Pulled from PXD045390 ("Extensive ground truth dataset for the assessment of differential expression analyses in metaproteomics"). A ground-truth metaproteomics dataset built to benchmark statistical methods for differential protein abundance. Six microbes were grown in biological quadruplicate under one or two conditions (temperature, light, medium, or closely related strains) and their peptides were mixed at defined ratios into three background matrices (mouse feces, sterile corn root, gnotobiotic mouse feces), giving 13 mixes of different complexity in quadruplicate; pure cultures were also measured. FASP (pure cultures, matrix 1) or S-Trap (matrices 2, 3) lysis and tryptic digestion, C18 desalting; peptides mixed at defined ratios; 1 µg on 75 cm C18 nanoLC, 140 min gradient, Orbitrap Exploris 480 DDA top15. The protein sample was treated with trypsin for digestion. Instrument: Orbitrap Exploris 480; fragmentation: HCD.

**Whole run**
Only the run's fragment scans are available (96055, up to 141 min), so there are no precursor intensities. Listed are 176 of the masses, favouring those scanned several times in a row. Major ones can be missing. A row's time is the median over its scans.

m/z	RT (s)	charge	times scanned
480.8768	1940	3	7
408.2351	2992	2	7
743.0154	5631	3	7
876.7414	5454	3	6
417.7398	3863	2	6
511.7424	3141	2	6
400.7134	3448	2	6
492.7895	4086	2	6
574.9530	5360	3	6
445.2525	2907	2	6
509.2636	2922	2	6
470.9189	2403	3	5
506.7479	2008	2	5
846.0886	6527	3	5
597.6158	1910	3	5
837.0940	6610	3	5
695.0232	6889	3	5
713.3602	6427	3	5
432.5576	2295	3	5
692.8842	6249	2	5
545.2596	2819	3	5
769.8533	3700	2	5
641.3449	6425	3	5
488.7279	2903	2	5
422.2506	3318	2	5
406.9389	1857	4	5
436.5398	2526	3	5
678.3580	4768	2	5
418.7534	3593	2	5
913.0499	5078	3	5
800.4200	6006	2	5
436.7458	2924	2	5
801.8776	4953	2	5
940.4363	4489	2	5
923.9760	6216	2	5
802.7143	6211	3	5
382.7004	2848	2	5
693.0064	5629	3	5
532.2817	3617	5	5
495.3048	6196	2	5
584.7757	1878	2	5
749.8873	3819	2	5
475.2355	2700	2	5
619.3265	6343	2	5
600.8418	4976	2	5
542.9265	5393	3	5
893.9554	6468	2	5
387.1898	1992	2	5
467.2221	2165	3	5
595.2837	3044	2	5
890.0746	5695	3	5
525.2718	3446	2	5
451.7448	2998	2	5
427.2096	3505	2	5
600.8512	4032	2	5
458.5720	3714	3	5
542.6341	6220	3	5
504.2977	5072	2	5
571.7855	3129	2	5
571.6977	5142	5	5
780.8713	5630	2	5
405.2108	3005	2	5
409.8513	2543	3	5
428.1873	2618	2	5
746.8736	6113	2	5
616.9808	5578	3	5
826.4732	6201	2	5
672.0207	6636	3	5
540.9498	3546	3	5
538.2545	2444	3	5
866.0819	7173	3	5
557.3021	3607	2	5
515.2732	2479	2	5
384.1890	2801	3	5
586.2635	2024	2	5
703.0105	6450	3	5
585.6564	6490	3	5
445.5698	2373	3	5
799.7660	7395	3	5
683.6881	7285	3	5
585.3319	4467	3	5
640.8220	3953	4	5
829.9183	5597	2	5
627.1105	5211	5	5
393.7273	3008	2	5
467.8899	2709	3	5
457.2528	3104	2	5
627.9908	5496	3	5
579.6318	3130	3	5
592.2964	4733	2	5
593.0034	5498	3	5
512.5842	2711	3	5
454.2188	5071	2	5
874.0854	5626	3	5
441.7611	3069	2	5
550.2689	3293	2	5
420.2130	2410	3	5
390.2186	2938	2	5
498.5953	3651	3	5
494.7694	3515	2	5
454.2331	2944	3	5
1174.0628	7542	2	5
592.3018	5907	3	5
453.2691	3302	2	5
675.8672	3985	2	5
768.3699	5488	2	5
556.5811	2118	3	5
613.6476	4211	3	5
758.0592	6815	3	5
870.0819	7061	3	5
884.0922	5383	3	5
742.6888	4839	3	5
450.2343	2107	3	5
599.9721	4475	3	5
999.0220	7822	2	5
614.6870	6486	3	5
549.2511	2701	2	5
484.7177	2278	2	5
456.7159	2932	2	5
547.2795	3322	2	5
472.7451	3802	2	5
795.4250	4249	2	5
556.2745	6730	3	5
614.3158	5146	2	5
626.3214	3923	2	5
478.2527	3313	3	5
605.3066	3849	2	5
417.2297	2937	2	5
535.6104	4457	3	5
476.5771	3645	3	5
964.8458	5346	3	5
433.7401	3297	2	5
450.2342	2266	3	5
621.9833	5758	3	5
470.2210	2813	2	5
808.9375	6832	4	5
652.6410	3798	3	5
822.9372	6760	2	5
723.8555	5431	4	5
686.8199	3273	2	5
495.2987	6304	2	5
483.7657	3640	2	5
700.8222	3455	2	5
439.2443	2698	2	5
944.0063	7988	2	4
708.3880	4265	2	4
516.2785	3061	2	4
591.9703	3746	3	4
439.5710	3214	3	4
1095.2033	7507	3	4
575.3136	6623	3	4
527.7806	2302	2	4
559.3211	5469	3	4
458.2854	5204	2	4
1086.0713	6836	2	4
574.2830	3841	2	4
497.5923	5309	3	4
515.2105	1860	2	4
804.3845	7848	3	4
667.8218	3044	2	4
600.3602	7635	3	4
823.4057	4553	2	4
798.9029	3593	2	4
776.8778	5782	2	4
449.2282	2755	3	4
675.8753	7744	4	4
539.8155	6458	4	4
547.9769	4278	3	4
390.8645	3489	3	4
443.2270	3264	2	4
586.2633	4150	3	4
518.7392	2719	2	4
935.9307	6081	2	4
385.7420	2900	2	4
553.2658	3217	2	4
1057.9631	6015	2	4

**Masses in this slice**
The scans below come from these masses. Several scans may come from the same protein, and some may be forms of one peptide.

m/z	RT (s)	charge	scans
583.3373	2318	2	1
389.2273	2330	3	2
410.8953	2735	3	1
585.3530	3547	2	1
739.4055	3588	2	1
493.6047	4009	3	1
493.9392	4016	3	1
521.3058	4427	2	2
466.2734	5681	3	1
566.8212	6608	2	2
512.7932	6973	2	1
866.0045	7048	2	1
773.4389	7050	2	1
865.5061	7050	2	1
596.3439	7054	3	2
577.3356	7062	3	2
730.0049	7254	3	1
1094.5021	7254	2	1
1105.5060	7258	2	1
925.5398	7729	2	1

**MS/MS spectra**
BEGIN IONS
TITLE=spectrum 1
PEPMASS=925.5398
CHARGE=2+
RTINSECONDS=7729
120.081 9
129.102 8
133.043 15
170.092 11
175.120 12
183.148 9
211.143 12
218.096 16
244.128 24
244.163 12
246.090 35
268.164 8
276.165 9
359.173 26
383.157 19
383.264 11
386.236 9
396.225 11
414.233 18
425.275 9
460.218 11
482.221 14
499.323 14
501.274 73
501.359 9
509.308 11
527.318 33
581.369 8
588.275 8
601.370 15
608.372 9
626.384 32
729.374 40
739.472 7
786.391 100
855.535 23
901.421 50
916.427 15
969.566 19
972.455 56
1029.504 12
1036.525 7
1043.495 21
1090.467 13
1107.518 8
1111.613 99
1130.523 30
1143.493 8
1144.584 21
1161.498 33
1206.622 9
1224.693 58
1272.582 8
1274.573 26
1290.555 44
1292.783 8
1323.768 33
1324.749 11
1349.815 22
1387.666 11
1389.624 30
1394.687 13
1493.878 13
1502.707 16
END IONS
Assignments:
ion	m/z
y2+ +PK	244.163
y5+ +PLF	601.370
y10+	1111.613
y11+ +L	1224.693
y12+ +V	1323.768
y14+ +GL	1493.878
b3+ +SGV	244.128
b5+ +LG	414.233
b6+ +L	527.318
b7+ +V	626.384
b8+ +L	739.472
y1-H2O+	129.102
b5-H2O+	396.225
b6-H2O+	509.308
b7-H2O+	608.372
a5+	386.236
a6+	499.323
internal VLGL	383.264
F immonium	120.081
Best match: SGVLGLVLPDIANPLFPK (very likely)
Probably mixed in: NMITGAAQMDGAILVC[Carbamidomethyl]SAADGPMPQTR (3+, m/z 926.10): y1+ 175.120, b2+ 246.090, y2+ 276.165, b3+ 359.173, y4+ 501.274, y6+ 729.374, y7+ 786.391, y8+ 901.421, y9+ 972.455, y10+ 1043.495, b11+ 1090.467, y11+ 1130.523, b12+ 1161.498, y12+ 1290.555, b14+ 1387.666, y13+ 1389.624, y14+ 1502.707

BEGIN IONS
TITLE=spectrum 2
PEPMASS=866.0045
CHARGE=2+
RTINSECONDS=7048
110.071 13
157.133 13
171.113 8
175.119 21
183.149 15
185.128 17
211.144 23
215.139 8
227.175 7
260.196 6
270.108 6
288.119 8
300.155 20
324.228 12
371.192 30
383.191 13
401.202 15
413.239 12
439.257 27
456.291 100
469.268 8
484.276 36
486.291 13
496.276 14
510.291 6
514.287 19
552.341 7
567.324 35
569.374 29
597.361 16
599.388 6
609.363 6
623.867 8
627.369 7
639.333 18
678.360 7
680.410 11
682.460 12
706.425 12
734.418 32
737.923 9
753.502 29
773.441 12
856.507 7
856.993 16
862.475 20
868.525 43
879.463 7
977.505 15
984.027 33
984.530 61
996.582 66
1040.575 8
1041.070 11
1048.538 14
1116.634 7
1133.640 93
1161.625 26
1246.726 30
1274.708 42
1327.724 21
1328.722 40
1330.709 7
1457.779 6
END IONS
Assignments:
ion	m/z
y1+ +R	175.119
y4+ +PAL	456.291
y5+ +I	569.374
y6+ +I	682.460
y7+ +A	753.502
y8+ +D	868.525
y9+ +Q	996.582
y10+ +H	1133.640
y10++	567.324
y11+ +L	1246.726
y11++	623.867
y12++ +L	680.410
y13++ +D	737.923
y14++ +A	773.441
b2+ +AL	185.128
b4+ +AD	371.192
b5+ +L	484.276
b6+ +L	597.361
b7+ +H	734.418
b8+ +Q	862.475
b9+ +D	977.505
b10+ +A	1048.538
b11+ +I	1161.625
b12+ +I	1274.708
a2+	157.133
a7+	706.425
p-NH3++	856.993
internal IP-CO	183.149
internal IP	211.144
internal LL	227.175
internal LAD	300.155
internal IIP	324.228
internal LADL	413.239
H immonium	110.071
Best match: ALADLLHQDAIIPALR at M+1 (near certain)

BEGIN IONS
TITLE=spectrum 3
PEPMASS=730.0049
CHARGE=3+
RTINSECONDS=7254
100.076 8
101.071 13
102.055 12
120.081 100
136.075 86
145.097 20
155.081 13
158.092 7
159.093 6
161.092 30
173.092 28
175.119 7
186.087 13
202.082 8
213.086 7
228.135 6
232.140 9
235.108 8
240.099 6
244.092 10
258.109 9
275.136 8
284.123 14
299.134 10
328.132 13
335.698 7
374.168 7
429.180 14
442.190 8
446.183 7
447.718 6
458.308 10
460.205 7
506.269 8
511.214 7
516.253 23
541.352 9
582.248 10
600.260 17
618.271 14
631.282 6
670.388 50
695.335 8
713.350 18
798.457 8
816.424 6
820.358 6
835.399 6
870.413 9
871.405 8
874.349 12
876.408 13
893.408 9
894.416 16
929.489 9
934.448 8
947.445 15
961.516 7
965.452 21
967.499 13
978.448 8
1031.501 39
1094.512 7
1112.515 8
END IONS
Assignments:
ion	m/z
y2+ +AA	161.092
y3+ +N	275.136
b2+ +AT	173.092
b5+ +ESA	460.205
b7+ +SA	618.271
b9+ +IY	894.416
b10+ +A	965.452
b11+ +F	1112.515
y3-NH3+	258.109
y5-NH3+	446.183
b2-H2O+	155.081
b3-H2O+	284.123
b5-H2O+	442.190
b7-H2O+	600.260
b8-H2O+	713.350
b9-H2O+	876.408
b10-H2O+	947.445
b11-H2O+	1094.512
a2+	145.097
internal NA-CO	158.092
internal NA	186.087
internal SN	202.082
internal LN	228.135
internal YA	235.108
internal NE	244.092
internal TSNA	374.168
Q immonium	101.071
E immonium	102.055
F immonium	120.081
Y immonium	136.075
Best match: ATESASAIYAFLNEEQTSNAA (very likely)

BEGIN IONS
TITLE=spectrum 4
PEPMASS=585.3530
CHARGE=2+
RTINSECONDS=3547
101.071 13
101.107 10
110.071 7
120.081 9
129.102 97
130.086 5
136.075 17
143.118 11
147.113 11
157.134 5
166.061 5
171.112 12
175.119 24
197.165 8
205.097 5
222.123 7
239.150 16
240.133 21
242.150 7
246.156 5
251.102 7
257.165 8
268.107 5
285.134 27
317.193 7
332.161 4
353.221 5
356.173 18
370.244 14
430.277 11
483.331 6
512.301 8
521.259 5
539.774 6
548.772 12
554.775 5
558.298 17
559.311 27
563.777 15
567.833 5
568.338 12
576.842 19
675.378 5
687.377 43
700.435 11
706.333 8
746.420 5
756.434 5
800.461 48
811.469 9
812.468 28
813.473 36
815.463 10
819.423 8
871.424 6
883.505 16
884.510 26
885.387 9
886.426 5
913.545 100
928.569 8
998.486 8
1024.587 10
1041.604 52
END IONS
Assignments:
ion	m/z
y1+ +R	175.119
y2+ +A	246.156
y3+ +A	317.193
y4+ +L	430.277
y6+ +QE	687.377
y7+ +L	800.461
y8+ +L	913.545
y9+ +Q	1041.604
b3+ +KQL	370.244
b4+ +L	483.331
y9-NH3+	1024.587
y9-H2O++	512.301
b2-H2O+	239.150
b2-NH3+	240.133
b3-NH3+	353.221
a1+	101.107
p-NH3++	576.842
internal QL	242.150
Q immonium	101.071
Best match: KQLLQELAAR (near certain)

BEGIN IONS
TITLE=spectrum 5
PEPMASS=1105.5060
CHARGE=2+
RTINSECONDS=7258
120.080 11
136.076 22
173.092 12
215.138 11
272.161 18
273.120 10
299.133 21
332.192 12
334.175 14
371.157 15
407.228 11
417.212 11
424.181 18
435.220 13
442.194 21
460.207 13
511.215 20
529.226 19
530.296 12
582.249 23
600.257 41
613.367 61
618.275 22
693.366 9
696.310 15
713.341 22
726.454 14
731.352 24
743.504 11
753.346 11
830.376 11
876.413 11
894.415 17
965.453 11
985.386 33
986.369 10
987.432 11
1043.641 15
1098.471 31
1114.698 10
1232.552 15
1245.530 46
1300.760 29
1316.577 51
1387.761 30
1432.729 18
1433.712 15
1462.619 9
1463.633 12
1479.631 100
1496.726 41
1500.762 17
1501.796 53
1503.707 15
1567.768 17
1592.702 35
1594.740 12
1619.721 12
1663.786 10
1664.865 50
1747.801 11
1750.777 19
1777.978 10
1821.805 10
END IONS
Against scan 3, this peptide measures about 22.00 Da heavier. Recurring here: scan 3's b2+, b5+, b7+, b9+ and b10+.
Assignments:
ion	m/z
y9+	985.386
y10+ +L	1098.471
y11+ +F	1245.530
y12+ +A	1316.577
y13+ +Y	1479.631
y14+ +I	1592.702
y15+ +A	1663.786
y16+ +S	1750.777
y17+ +A	1821.805
b2+ +AT	173.092
b5+ +ESA	460.207
b7+ +SA	618.275
b8+ +I	731.352
b9+ +Y	894.415
b10+ +A	965.453
b15+	1619.721
b16+ +Q	1747.801
y13-NH3+	1462.619
b4-H2O+	371.157
b5-H2O+	442.194
b6-H2O+	529.226
b7-H2O+	600.257
b8-H2O+	713.341
b9-H2O+	876.413
internal SAI	272.161
internal SNA	273.120
F immonium	120.080
Y immonium	136.076
y13-NH3+ isotope	1463.633
Best match: ATESASAIYAFLNEEQTSNAA with a sodium ion in place of a proton (+21.982 Da) (unlocalised) (very likely)

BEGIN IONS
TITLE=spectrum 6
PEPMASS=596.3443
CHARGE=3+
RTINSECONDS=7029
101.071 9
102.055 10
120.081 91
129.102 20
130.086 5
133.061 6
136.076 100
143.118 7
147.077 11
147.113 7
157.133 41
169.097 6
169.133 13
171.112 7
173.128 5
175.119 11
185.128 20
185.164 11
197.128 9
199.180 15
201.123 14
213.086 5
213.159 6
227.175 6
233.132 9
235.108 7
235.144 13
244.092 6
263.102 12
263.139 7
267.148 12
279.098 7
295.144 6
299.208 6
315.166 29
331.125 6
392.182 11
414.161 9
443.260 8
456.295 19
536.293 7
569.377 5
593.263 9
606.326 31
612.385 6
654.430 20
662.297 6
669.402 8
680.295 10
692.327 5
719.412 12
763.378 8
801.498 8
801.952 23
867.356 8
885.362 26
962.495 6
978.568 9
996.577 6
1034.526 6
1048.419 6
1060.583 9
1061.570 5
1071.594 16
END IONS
Assignments:
ion	m/z
y1+ +R	175.119
y4+ +PAL	456.295
y5+ +I	569.377
y9+	996.577
y14++	801.952
b2+ +AL	185.128
b9+	1034.526
y9-H2O+	978.568
a2+	157.133
Q immonium	101.071
Best match: ALADLLH[Carbamidomethyl]QDAIIPALR (long shot)

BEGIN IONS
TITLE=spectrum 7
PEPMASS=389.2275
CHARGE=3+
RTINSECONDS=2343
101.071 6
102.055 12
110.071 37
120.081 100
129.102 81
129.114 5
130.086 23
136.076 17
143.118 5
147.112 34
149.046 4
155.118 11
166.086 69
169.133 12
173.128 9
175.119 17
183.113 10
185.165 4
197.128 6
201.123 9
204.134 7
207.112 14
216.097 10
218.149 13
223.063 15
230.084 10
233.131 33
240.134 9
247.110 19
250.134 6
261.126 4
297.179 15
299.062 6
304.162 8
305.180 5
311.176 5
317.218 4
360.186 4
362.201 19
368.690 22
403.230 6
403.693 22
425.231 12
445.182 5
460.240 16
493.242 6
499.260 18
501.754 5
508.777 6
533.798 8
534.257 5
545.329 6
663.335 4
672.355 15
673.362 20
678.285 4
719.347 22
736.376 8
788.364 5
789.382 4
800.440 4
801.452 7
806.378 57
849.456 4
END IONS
Assignments:
ion	m/z
y1+ +K	147.112
y2+ +A	218.149
y3+ +V	317.218
y5+ +DL	545.329
y9++	533.798
b5++	311.176
b6+ +D	736.376
b6++	368.690
b7+ +L	849.456
b7++	425.231
y1-H2O+	129.102
y1-NH3+	130.086
y2-NH3+	201.123
b6-NH3+	719.347
a2+	185.165
H immonium	110.071
R immonium	129.114
Best match: VLRDHDLVAK (near certain)
Probably mixed in: VM[Oxidation]ISGYHGTGK (3+, m/z 389.19): y2+ 204.134, b2+ 247.110, y3+ 305.180, y4+ 362.201, y5+ 499.260, y8+ 806.378

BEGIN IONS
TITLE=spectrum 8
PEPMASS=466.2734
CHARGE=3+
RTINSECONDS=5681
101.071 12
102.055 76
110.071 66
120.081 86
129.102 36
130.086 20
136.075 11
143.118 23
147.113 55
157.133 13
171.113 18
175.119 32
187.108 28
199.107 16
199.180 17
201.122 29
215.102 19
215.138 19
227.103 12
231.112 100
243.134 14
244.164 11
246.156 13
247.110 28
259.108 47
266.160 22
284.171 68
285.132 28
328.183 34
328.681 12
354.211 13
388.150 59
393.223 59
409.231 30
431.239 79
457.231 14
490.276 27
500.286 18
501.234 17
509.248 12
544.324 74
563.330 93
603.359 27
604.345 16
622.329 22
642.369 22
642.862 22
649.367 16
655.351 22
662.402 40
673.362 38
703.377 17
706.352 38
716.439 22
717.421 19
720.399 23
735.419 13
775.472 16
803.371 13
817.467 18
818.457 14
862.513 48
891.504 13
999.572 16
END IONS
Assignments:
ion	m/z
y1+ +R	175.119
y2+ +A	246.156
y3+ +F	393.223
y5+ +GI	563.330
y6+ +V	662.402
y8+ +SI	862.513
y9+ +H	999.572
y9++	500.286
y12++ +GNI	642.369
b2+ +LG	171.113
b6+	622.329
b7+ +I	735.419
b9+ +VG	891.504
b8-NH3++	409.231
a2+	143.118
H immonium	110.071
F immonium	120.081
Best match: LGNIHSIVGIFAR (near certain)

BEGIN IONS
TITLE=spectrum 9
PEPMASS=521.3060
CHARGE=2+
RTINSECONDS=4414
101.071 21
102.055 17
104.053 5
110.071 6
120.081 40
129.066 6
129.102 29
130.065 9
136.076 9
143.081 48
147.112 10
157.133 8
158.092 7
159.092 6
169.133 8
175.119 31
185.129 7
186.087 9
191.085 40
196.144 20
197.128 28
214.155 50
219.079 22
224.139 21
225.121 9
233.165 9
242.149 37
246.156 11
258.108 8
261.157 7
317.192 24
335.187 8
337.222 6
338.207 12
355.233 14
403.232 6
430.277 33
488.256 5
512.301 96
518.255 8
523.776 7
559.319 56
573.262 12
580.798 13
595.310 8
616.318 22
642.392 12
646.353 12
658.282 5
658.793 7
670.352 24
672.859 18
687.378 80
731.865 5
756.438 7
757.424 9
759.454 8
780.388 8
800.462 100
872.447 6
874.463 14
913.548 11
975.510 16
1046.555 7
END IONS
Compared with scan 4, the neutral mass is about 128.09 Da lighter. The peaks in common include scan 4's y1+, y2+, y3+, y4+, y6+, y7+ and y8+. Moved by the same mass: that scan's b3+ to 242.149 (b2+ here), b4+ to 355.233 (b3+ here).
Assignments:
ion	m/z
y1+ +R	175.119
y2+ +A	246.156
y3+ +A	317.192
y4+ +L	430.277
y5+ +E	559.319
y6+ +Q	687.378
y7+ +L	800.462
y8+ +L	913.548
b2+ +QL	242.149
b3+ +L	355.233
y1-NH3+	158.092
y6-NH3+	670.352
y6-H2O++	335.187
b2-H2O+	224.139
b2-NH3+	225.121
b3-H2O+	337.222
b3-NH3+	338.207
b5-NH3+	595.310
a1+	101.071
a2+	214.155
p-H2O++	512.301
internal AA	143.081
internal LA-CO	157.133
internal LA	185.129
internal QE	258.108
E immonium	102.055
Best match: QLLQELAAR (near certain)
Probably mixed in: SMLANATDIKDLDR (3+, m/z 521.60): b2+ 219.079, y3+ 403.232, y4+ 518.255, y5+ 646.353, y7+ 874.463, y8+ 975.510

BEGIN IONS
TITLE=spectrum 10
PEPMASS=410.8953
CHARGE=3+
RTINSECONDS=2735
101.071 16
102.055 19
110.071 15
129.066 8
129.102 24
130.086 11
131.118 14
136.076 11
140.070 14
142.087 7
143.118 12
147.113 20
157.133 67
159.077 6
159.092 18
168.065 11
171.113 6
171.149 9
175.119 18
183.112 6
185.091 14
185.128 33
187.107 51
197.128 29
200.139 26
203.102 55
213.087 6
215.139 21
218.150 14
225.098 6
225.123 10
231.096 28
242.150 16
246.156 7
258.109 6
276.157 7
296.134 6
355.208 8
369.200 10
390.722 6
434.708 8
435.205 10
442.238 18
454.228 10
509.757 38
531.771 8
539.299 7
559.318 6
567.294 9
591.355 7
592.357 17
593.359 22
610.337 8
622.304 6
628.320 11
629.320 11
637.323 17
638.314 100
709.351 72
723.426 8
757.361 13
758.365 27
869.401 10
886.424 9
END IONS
Assignments:
ion	m/z
y1+ +R	175.119
y3+ +GH	369.200
y6+ +AGL	610.337
y7+ +L	723.426
b2-H2O+	225.123
a1+	102.055
a2+	215.139
H immonium	110.071
Best match: EIAGHLAGLGHR (very likely)
Probably mixed in: TELQEWSHAK (3+, m/z 410.20): y1+ 147.113, y2+ 218.150, b2+ 231.096, y3+ 355.208, y4+ 442.238, y5+ 628.320, y6+ 757.361

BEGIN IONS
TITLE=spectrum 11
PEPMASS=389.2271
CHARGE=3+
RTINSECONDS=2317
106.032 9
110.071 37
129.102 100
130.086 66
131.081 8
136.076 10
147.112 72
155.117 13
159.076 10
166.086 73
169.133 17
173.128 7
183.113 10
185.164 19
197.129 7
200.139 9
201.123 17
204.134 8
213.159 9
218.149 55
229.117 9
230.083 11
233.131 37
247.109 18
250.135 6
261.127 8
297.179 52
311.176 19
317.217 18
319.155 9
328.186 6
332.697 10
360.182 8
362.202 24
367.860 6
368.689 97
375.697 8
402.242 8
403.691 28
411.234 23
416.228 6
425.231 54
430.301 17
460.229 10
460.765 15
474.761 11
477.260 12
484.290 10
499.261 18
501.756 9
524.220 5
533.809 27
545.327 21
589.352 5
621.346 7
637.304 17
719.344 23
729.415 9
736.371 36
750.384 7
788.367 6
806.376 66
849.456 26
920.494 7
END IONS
The same precursor as scan 7 and at about the same time. Shared peaks include scan 7's b6+, b6++, b7+, b7++, y1+, y2+, y3+ and y5+.
Assignments:
ion	m/z
y1+ +K	147.112
y2+ +A	218.149
y3+ +V	317.217
y4+ +L	430.301
y5+ +D	545.327
y8++ +RDH	477.260
b2+ +VL	213.159
b4+ +RD	484.290
b5+ +H	621.346
b5++	311.176
b6+ +D	736.371
b6++	368.689
b7+ +L	849.456
b7++	425.231
b8++ +V	474.761
y1-H2O+	129.102
y1-NH3+	130.086
y2-H2O+	200.139
y2-NH3+	201.123
b6-NH3+	719.344
b7-H2O++	416.228
a2+	185.164
internal DL	229.117
internal DLV	328.186
internal RDHD	524.220
H immonium	110.071
Best match: VLRDHDLVAK (near certain)

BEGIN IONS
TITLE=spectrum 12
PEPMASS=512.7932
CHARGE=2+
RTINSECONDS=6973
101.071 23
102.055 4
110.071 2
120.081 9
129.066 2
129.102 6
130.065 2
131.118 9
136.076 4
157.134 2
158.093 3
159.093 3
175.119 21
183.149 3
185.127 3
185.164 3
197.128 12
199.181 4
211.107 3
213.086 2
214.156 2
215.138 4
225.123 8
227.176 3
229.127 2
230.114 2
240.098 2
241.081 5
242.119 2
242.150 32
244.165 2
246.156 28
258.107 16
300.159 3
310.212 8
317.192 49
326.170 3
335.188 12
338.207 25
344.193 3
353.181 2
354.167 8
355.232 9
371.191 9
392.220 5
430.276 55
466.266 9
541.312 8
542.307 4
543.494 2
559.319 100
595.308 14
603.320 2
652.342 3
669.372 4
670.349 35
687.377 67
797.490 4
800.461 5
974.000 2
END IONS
Compared with scan 9, the neutral mass is about 17.03 Da lighter. Shared peaks include that scan's y1+, y2+, y3+, y4+, y5+, y6+ and y7+. Shifted by that mass: that scan's b2+ to 225.123, b3+ to 338.207.
Assignments:
ion	m/z
y1+ +R	175.119
y2+ +A	246.156
y3+ +A	317.192
y4+ +L	430.276
y5+ +E	559.319
y6+ +Q	687.377
y6++	344.193
y7+ +L	800.461
b2+ +[Gln->pyro-Glu]-QL	225.123
b3+ +L	338.207
b4+ +Q	466.266
b5+ +E	595.308
y1-NH3+	158.093
y2-NH3+	229.127
y5-H2O+	541.312
y6-H2O+	669.372
y6-NH3+	670.349
y6-H2O++	335.188
y7-NH3++	392.220
a2+	197.128
a3+	310.212
internal LA-CO	157.134
internal LA	185.127
internal LL-CO	199.181
internal LQ-CO	214.156
internal LL	227.176
internal QE-CO	230.114
internal QE-H2O	240.098
internal LQ	242.150
internal QE	258.107
internal LQE-H2O	353.181
internal LLQ	355.232
internal LQE	371.191
Q immonium	101.071
E immonium	102.055
Best match: [Gln->pyro-Glu]-QLLQELAAR (near certain)

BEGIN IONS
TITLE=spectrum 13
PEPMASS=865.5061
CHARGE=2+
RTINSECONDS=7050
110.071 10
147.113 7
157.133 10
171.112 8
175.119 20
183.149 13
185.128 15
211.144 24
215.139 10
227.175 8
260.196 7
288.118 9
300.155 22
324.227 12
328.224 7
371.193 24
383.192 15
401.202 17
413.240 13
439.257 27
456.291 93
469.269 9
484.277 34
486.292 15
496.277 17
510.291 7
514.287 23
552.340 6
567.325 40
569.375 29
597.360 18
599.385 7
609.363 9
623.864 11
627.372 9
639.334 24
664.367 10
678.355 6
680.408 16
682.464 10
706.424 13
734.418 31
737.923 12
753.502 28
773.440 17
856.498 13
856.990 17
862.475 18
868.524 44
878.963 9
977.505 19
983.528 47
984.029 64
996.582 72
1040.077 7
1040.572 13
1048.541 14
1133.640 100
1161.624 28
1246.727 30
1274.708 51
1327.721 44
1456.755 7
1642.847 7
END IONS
Assignments:
ion	m/z
y1+ +R	175.119
y4+ +PAL	456.291
y5+ +I	569.375
y6+ +I	682.464
y7+ +A	753.502
y8+ +D	868.524
y9+ +Q	996.582
y10+ +H	1133.640
y10++	567.325
y11+ +L	1246.727
y11++	623.864
y12++ +L	680.408
y13++ +D	737.923
y14++ +A	773.440
b2+ +AL	185.128
b4+ +AD	371.193
b5+ +L	484.277
b6+ +L	597.360
b7+ +H	734.418
b8+ +Q	862.475
b9+ +D	977.505
b10+ +A	1048.541
b11+ +I	1161.624
b12+ +I	1274.708
a2+	157.133
a7+	706.424
p-H2O++	856.498
p-NH3++	856.990
internal IP-CO	183.149
internal IP	211.144
internal LL	227.175
internal IIP	324.227
internal LADL	413.240
H immonium	110.071
Best match: ALADLLHQDAIIPALR (near certain)
Probably mixed in: LGETLLPLIDAEPDSAVDKANAVIK (3+, m/z 864.81): y1+ 147.113, b2+ 171.112, y2+ 260.196, b3+ 300.155, b4+ 401.202, b5+ 514.287, b6+ 627.372, y13+ 1327.721, y14+ 1456.755

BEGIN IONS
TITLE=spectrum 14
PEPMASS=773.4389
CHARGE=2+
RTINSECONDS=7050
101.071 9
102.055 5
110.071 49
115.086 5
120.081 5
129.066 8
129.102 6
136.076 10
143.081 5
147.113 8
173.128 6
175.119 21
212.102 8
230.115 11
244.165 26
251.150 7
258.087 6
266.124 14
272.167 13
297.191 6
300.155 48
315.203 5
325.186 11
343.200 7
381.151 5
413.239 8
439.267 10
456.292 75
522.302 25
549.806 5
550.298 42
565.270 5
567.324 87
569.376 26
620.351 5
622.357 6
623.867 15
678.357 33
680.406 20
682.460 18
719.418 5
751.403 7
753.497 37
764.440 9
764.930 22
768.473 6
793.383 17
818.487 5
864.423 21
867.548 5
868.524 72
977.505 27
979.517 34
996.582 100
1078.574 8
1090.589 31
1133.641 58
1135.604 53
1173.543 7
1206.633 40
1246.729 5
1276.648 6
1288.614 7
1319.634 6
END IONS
Relative to scan 13, this peptide measures about 184.13 Da lighter. The peaks in common include scan 13's y7+, y8+, y9+, y10+, y10++, y11+, y11++ and y12++. Shifted by that mass: that scan's b8+ to 678.357 (b6+ here), b9+ to 793.383 (b7+ here), b10+ to 864.423 (b8+ here), b11+ to 977.505 (b9+ here), b12+ to 1090.589 (b10+ here).
Assignments:
ion	m/z
y1+ +R	175.119
y4+ +PAL	456.292
y5+ +I	569.376
y6+ +I	682.460
y7+ +A	753.497
y8+ +D	868.524
y9+ +Q	996.582
y10+ +H	1133.641
y10++	567.324
y11+ +L	1246.729
y11++	623.867
y12++ +L	680.406
b3+ +ADL	300.155
b4+ +L	413.239
b5+ +H	550.298
b6+ +Q	678.357
b7+ +D	793.383
b8+ +A	864.423
b9+ +I	977.505
b10+ +I	1090.589
y4-NH3+	439.267
a5+	522.302
p-H2O++	764.440
p-NH3++	764.930
internal LH	251.150
internal HQ	266.124
internal HQD	381.151
Q immonium	101.071
H immonium	110.071
Best match: ADLLHQDAIIPALR (near certain)

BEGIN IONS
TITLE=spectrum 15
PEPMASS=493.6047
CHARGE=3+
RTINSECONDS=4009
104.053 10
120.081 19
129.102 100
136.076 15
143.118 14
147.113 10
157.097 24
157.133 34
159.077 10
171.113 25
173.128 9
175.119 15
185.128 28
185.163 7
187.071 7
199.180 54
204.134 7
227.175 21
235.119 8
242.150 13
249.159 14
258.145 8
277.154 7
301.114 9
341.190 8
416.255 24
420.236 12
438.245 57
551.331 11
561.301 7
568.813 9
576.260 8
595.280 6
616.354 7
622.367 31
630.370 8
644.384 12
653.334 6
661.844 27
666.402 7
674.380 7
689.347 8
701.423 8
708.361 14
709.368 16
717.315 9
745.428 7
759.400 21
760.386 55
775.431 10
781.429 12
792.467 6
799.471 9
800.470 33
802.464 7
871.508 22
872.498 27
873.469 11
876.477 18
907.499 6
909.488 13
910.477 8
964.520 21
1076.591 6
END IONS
Assignments:
ion	m/z
y1+ +K	147.113
y2+ +G	204.134
y3+ +H	341.190
y4+ +P	438.245
y5+ +I	551.331
y6+ +A	622.367
y8+ +GI	792.467
y9+ +N[Deamidated]	907.499
y10+ +G	964.520
b2+ +LG	171.113
b3+ +S	258.145
y1-H2O+	129.102
y4-H2O+	420.236
a2+	143.118
internal GIA	242.150
Best match: LGSTGVGN[Deamidated]GIAIPHGK (near certain)

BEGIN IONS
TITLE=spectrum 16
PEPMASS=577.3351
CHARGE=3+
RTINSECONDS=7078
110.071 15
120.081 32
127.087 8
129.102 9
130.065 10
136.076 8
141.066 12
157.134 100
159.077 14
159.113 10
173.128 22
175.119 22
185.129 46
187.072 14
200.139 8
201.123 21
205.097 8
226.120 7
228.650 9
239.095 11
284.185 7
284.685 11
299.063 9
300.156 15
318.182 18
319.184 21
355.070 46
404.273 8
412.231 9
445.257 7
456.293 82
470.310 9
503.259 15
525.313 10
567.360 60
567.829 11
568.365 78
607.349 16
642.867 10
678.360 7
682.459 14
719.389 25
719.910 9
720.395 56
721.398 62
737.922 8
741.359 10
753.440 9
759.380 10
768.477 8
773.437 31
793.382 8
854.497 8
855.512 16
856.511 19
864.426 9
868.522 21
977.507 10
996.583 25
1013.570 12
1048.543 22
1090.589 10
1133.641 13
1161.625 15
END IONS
The same neutral mass as scan 13, at another charge and at about the same time. Recurring here: scan 13's y1+, y4+, y6+, y8+, y9+, y10+, y13++ and y14++.
Assignments:
ion	m/z
y1+ +R	175.119
y4+ +PAL	456.293
y4++	228.650
y6+ +II	682.459
y8+ +DA	868.522
y9+ +Q	996.583
y10+ +H	1133.641
y13++ +DLL	737.922
y14++ +A	773.437
b2+ +AL	185.129
b9+	977.507
b10+ +A	1048.543
b11+ +I	1161.625
a2+	157.134
internal LAD	300.156
H immonium	110.071
Best match: ALADLLHQDAIIPALR (near certain)

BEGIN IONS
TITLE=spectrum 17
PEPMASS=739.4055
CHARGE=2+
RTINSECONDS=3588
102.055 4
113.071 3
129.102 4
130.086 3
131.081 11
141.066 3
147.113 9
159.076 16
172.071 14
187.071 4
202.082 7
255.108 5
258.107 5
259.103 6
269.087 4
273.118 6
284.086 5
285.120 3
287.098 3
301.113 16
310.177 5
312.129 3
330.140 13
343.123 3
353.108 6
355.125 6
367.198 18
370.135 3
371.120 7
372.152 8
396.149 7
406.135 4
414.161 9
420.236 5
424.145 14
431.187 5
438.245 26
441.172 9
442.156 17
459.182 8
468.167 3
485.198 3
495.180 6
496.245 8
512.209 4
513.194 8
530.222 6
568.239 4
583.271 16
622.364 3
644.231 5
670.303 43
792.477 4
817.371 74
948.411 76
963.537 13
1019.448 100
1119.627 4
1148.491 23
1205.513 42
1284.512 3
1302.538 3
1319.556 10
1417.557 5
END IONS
Compared with scan 15, the neutral mass is about 1.00 Da lighter. The peaks in common include scan 15's y1+, y4+, y6+ and y8+. Shifted by that mass: scan 15's y10+ to 963.537.
Assignments:
ion	m/z
y1+ +K	147.113
y4+ +PHG	438.245
y6+ +AI	622.364
y8+ +GI	792.477
y10+ +GN	963.537
y12+ +GV	1119.627
y1-H2O+	129.102
y1-NH3+	130.086
y4-H2O+	420.236
Best match: LGSTGVGNGIAIPHGK (very likely)
Probably mixed in: ASNGEAMFSSEGYK (2+, m/z 739.32): b2+ 159.076, b3+ 273.118, y2+ 310.177, b4+ 330.140, y3+ 367.198, b5+ 459.182, b6+ 530.222, y5+ 583.271, y6+ 670.303, y7+ 817.371, y8+ 948.411, y9+ 1019.448, y10+ 1148.491, y11+ 1205.513, y12+ 1319.556

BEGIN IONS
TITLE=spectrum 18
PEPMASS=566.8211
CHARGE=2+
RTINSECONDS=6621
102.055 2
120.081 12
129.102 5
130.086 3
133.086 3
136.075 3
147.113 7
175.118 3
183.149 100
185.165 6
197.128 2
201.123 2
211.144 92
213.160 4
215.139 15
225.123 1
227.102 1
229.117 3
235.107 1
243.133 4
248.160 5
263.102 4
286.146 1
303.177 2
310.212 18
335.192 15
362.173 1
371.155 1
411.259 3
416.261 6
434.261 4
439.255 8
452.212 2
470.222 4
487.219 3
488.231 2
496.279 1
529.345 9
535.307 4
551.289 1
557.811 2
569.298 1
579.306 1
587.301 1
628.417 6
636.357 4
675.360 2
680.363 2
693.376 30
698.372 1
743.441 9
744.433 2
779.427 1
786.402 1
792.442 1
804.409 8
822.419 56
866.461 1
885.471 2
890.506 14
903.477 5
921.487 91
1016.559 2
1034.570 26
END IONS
Assignments:
ion	m/z
y1+ +R	175.118
y2+ +Q	303.177
y3+ +L	416.261
y4+ +I	529.345
y5+ +V	628.417
y6+ +D	743.441
y7+ +F	890.506
b2+ +EI	243.133
b2-H2O+	225.123
b4-H2O+	487.219
a1+	102.055
a2+	215.139
p-H2O++	557.811
F immonium	120.081
Best match: EIFDVILQR (very likely)

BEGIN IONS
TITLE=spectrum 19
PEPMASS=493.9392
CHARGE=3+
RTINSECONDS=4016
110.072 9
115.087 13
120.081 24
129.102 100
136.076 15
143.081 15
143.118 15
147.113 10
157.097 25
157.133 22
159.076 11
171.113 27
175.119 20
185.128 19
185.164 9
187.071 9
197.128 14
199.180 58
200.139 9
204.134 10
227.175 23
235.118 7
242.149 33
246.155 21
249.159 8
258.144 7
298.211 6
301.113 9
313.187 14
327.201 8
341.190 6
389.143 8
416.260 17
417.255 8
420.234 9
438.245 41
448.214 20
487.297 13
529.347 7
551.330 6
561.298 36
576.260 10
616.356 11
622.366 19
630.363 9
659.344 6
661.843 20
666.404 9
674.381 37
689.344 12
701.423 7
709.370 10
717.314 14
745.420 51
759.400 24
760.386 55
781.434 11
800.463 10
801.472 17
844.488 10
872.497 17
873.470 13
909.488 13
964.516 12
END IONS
Assignments:
ion	m/z
y1+ +K	147.113
y2+ +G	204.134
y3+ +H	341.190
y4+ +P	438.245
y5+ +I	551.330
y6+ +A	622.366
y10+	964.516
b2+ +LG	171.113
b3+ +S	258.144
y1-H2O+	129.102
y4-H2O+	420.234
a2+	143.118
H immonium	110.072
Best match: LGSTGVGN[Deamidated]GIAIPHGK at M+1 (very likely)

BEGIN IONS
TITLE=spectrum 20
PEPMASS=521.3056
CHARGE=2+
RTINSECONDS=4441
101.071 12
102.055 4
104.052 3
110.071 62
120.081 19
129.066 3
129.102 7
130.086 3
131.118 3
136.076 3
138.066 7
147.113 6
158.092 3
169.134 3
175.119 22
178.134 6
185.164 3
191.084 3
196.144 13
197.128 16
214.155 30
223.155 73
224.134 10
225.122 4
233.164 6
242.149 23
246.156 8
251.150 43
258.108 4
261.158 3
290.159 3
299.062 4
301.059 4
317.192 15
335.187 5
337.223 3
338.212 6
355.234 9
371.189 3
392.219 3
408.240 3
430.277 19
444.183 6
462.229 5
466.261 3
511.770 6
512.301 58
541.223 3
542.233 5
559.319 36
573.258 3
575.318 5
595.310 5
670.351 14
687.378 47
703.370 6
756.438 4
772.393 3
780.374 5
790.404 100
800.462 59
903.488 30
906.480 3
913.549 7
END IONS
The same precursor as scan 9 and at about the same time. Shared peaks include scan 9's y1+, y2+, y3+, y4+, y5+, y6+, y7+ and y8+.
Assignments:
ion	m/z
y1+ +R	175.119
y2+ +A	246.156
y3+ +A	317.192
y4+ +L	430.277
y5+ +E	559.319
y6+ +Q	687.378
y7+ +L	800.462
y8+ +L	913.549
b2+ +QL	242.149
b3+ +L	355.234
y1-NH3+	158.092
y6-NH3+	670.351
y6-H2O++	335.187
y7-NH3++	392.219
b2-NH3+	225.122
b3-H2O+	337.223
b4-NH3+	466.261
b5-NH3+	595.310
a1+	101.071
a2+	214.155
p-H2O++	512.301
internal QE	258.108
E immonium	102.055
Best match: QLLQELAAR (near certain)

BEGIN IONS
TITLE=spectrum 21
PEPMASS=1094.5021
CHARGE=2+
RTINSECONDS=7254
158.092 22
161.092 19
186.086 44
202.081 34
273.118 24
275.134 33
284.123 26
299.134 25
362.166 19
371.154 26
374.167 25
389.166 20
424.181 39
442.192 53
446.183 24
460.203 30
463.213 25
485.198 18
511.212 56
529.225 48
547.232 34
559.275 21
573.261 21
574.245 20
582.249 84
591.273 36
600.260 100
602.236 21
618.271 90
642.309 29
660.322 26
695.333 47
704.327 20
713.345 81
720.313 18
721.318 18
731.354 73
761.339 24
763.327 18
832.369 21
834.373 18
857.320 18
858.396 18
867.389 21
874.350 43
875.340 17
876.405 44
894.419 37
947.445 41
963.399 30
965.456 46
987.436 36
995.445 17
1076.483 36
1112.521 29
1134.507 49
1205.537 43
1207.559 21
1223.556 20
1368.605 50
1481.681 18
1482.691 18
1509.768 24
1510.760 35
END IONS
The same neutral mass as scan 3, at another charge and at about the same time. Shared peaks include scan 3's b5+, b7+, b9+, b10+, b11+, y2+ and y3+.
Assignments:
ion	m/z
y2+ +AA	161.092
y3+ +N	275.134
y4+ +S	362.166
y5+ +T	463.213
y6+ +Q	591.273
y7+ +E	720.313
y9+ +NE	963.399
y10+ +L	1076.483
y11+ +F	1223.556
b4+	389.166
b5+ +A	460.203
b6+ +S	547.232
b7+ +A	618.271
b8+ +I	731.354
b9+ +Y	894.419
b10+ +A	965.456
b11+ +F	1112.521
y5-NH3+	446.183
y6-H2O+	573.261
y6-NH3+	574.245
y11-H2O+	1205.537
b3-H2O+	284.123
b4-H2O+	371.154
b5-H2O+	442.192
b6-H2O+	529.225
b7-H2O+	600.260
b8-H2O+	713.345
b9-H2O+	876.405
b10-H2O+	947.445
internal NA-CO	158.092
internal NA	186.086
internal SN	202.081
internal SNA	273.118
internal TSNA	374.167
Best match: ATESASAIYAFLNEEQTSNAA (near certain)

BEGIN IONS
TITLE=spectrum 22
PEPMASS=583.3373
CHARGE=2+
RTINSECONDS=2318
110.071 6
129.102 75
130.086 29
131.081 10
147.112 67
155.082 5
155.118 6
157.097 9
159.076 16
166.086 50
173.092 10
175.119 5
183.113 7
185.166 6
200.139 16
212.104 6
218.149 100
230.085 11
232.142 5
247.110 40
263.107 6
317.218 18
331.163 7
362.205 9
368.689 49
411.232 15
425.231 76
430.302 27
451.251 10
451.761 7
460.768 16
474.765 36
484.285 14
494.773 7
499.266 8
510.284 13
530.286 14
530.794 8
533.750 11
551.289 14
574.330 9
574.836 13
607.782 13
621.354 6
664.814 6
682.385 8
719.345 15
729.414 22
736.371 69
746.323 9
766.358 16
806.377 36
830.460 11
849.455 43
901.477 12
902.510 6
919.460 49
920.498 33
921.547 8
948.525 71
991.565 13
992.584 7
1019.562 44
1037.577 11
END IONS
The same neutral mass as scan 11, at another charge and at about the same time. The peaks in common include that scan's b6++, b7+, b7++, b8++, y1+, y2+, y3+ and y4+.
Assignments:
ion	m/z
y1+ +K	147.112
y2+ +A	218.149
y3+ +V	317.218
y4+ +L	430.302
y6+ +HD	682.385
b4+	484.285
b6+ +HD	736.371
b6++	368.689
b7+ +L	849.455
b7++	425.231
b8+ +V	948.525
b8++	474.765
b9+ +A	1019.562
b9++	510.284
y1-H2O+	129.102
y1-NH3+	130.086
y2-H2O+	200.139
b6-NH3+	719.345
a2+	185.166
a9+	991.565
p-H2O++	574.330
H immonium	110.071
p-H2O++ isotope	574.836
Best match: VLRDHDLVAK (near certain)

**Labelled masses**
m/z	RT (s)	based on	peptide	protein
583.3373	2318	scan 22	VLRDHDLVAK	ptsN
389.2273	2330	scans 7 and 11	VLRDHDLVAK	ptsN
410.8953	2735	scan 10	EIAGHLAGLGHR	LacI family transcriptional regulator (Q1MCG4)
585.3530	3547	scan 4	KQLLQELAAR	ptsN
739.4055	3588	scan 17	LGSTGVGNGIAIPHGK	ptsN
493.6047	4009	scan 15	LGSTGVGN[Deamidated]GIAIPHGK	ptsN
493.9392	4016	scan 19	LGSTGVGN[Deamidated]GIAIPHGK at M+1	ptsN
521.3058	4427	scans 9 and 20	QLLQELAAR	ptsN
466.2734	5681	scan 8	LGNIHSIVGIFAR	ptsN
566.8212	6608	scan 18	EIFDVILQR	ptsN
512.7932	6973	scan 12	[Gln->pyro-Glu]-QLLQELAAR	ptsN
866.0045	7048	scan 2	ALADLLHQDAIIPALR at M+1	ptsN
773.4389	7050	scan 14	ADLLHQDAIIPALR	ptsN
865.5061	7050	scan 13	ALADLLHQDAIIPALR	ptsN
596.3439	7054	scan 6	ALADLLH[Carbamidomethyl]QDAIIPALR (only a guess)	ptsN, if the peptide is right
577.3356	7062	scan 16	ALADLLHQDAIIPALR	ptsN
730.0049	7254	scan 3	ATESASAIYAFLNEEQTSNAA	ptsN
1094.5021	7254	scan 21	ATESASAIYAFLNEEQTSNAA	ptsN
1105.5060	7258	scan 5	ATESASAIYAFLNEEQTSNAA with a sodium ion in place of a proton (+21.982 Da); the site is not settled	ptsN
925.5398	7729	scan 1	SGVLGLVLPDIANPLFPK	LacI family transcriptional regulator (Q1MCG4)

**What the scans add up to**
- Scans 1 and 10: 2 peptides of LacI family transcriptional regulator (RL3877, Q1MCG4, Rhizobium johnstonii). These scans cover residues 65-82 and 165-176 of its 347 residues.
- Scans 2, 3, 4, 5, 7, 8, 9, 11, 12, 13, 14, 15, 16, 17, 18, 19, 20, 21 and 22: 9 peptides of Nitrogen regulatory IIA Ntr protein (ptsN, Q1MM86, Rhizobium johnstonii). These scans cover residues 2-17, 22-31, 42-50, 53-81, 122-131 and 134-154 of its 154 residues. Scan 6 may belong here too.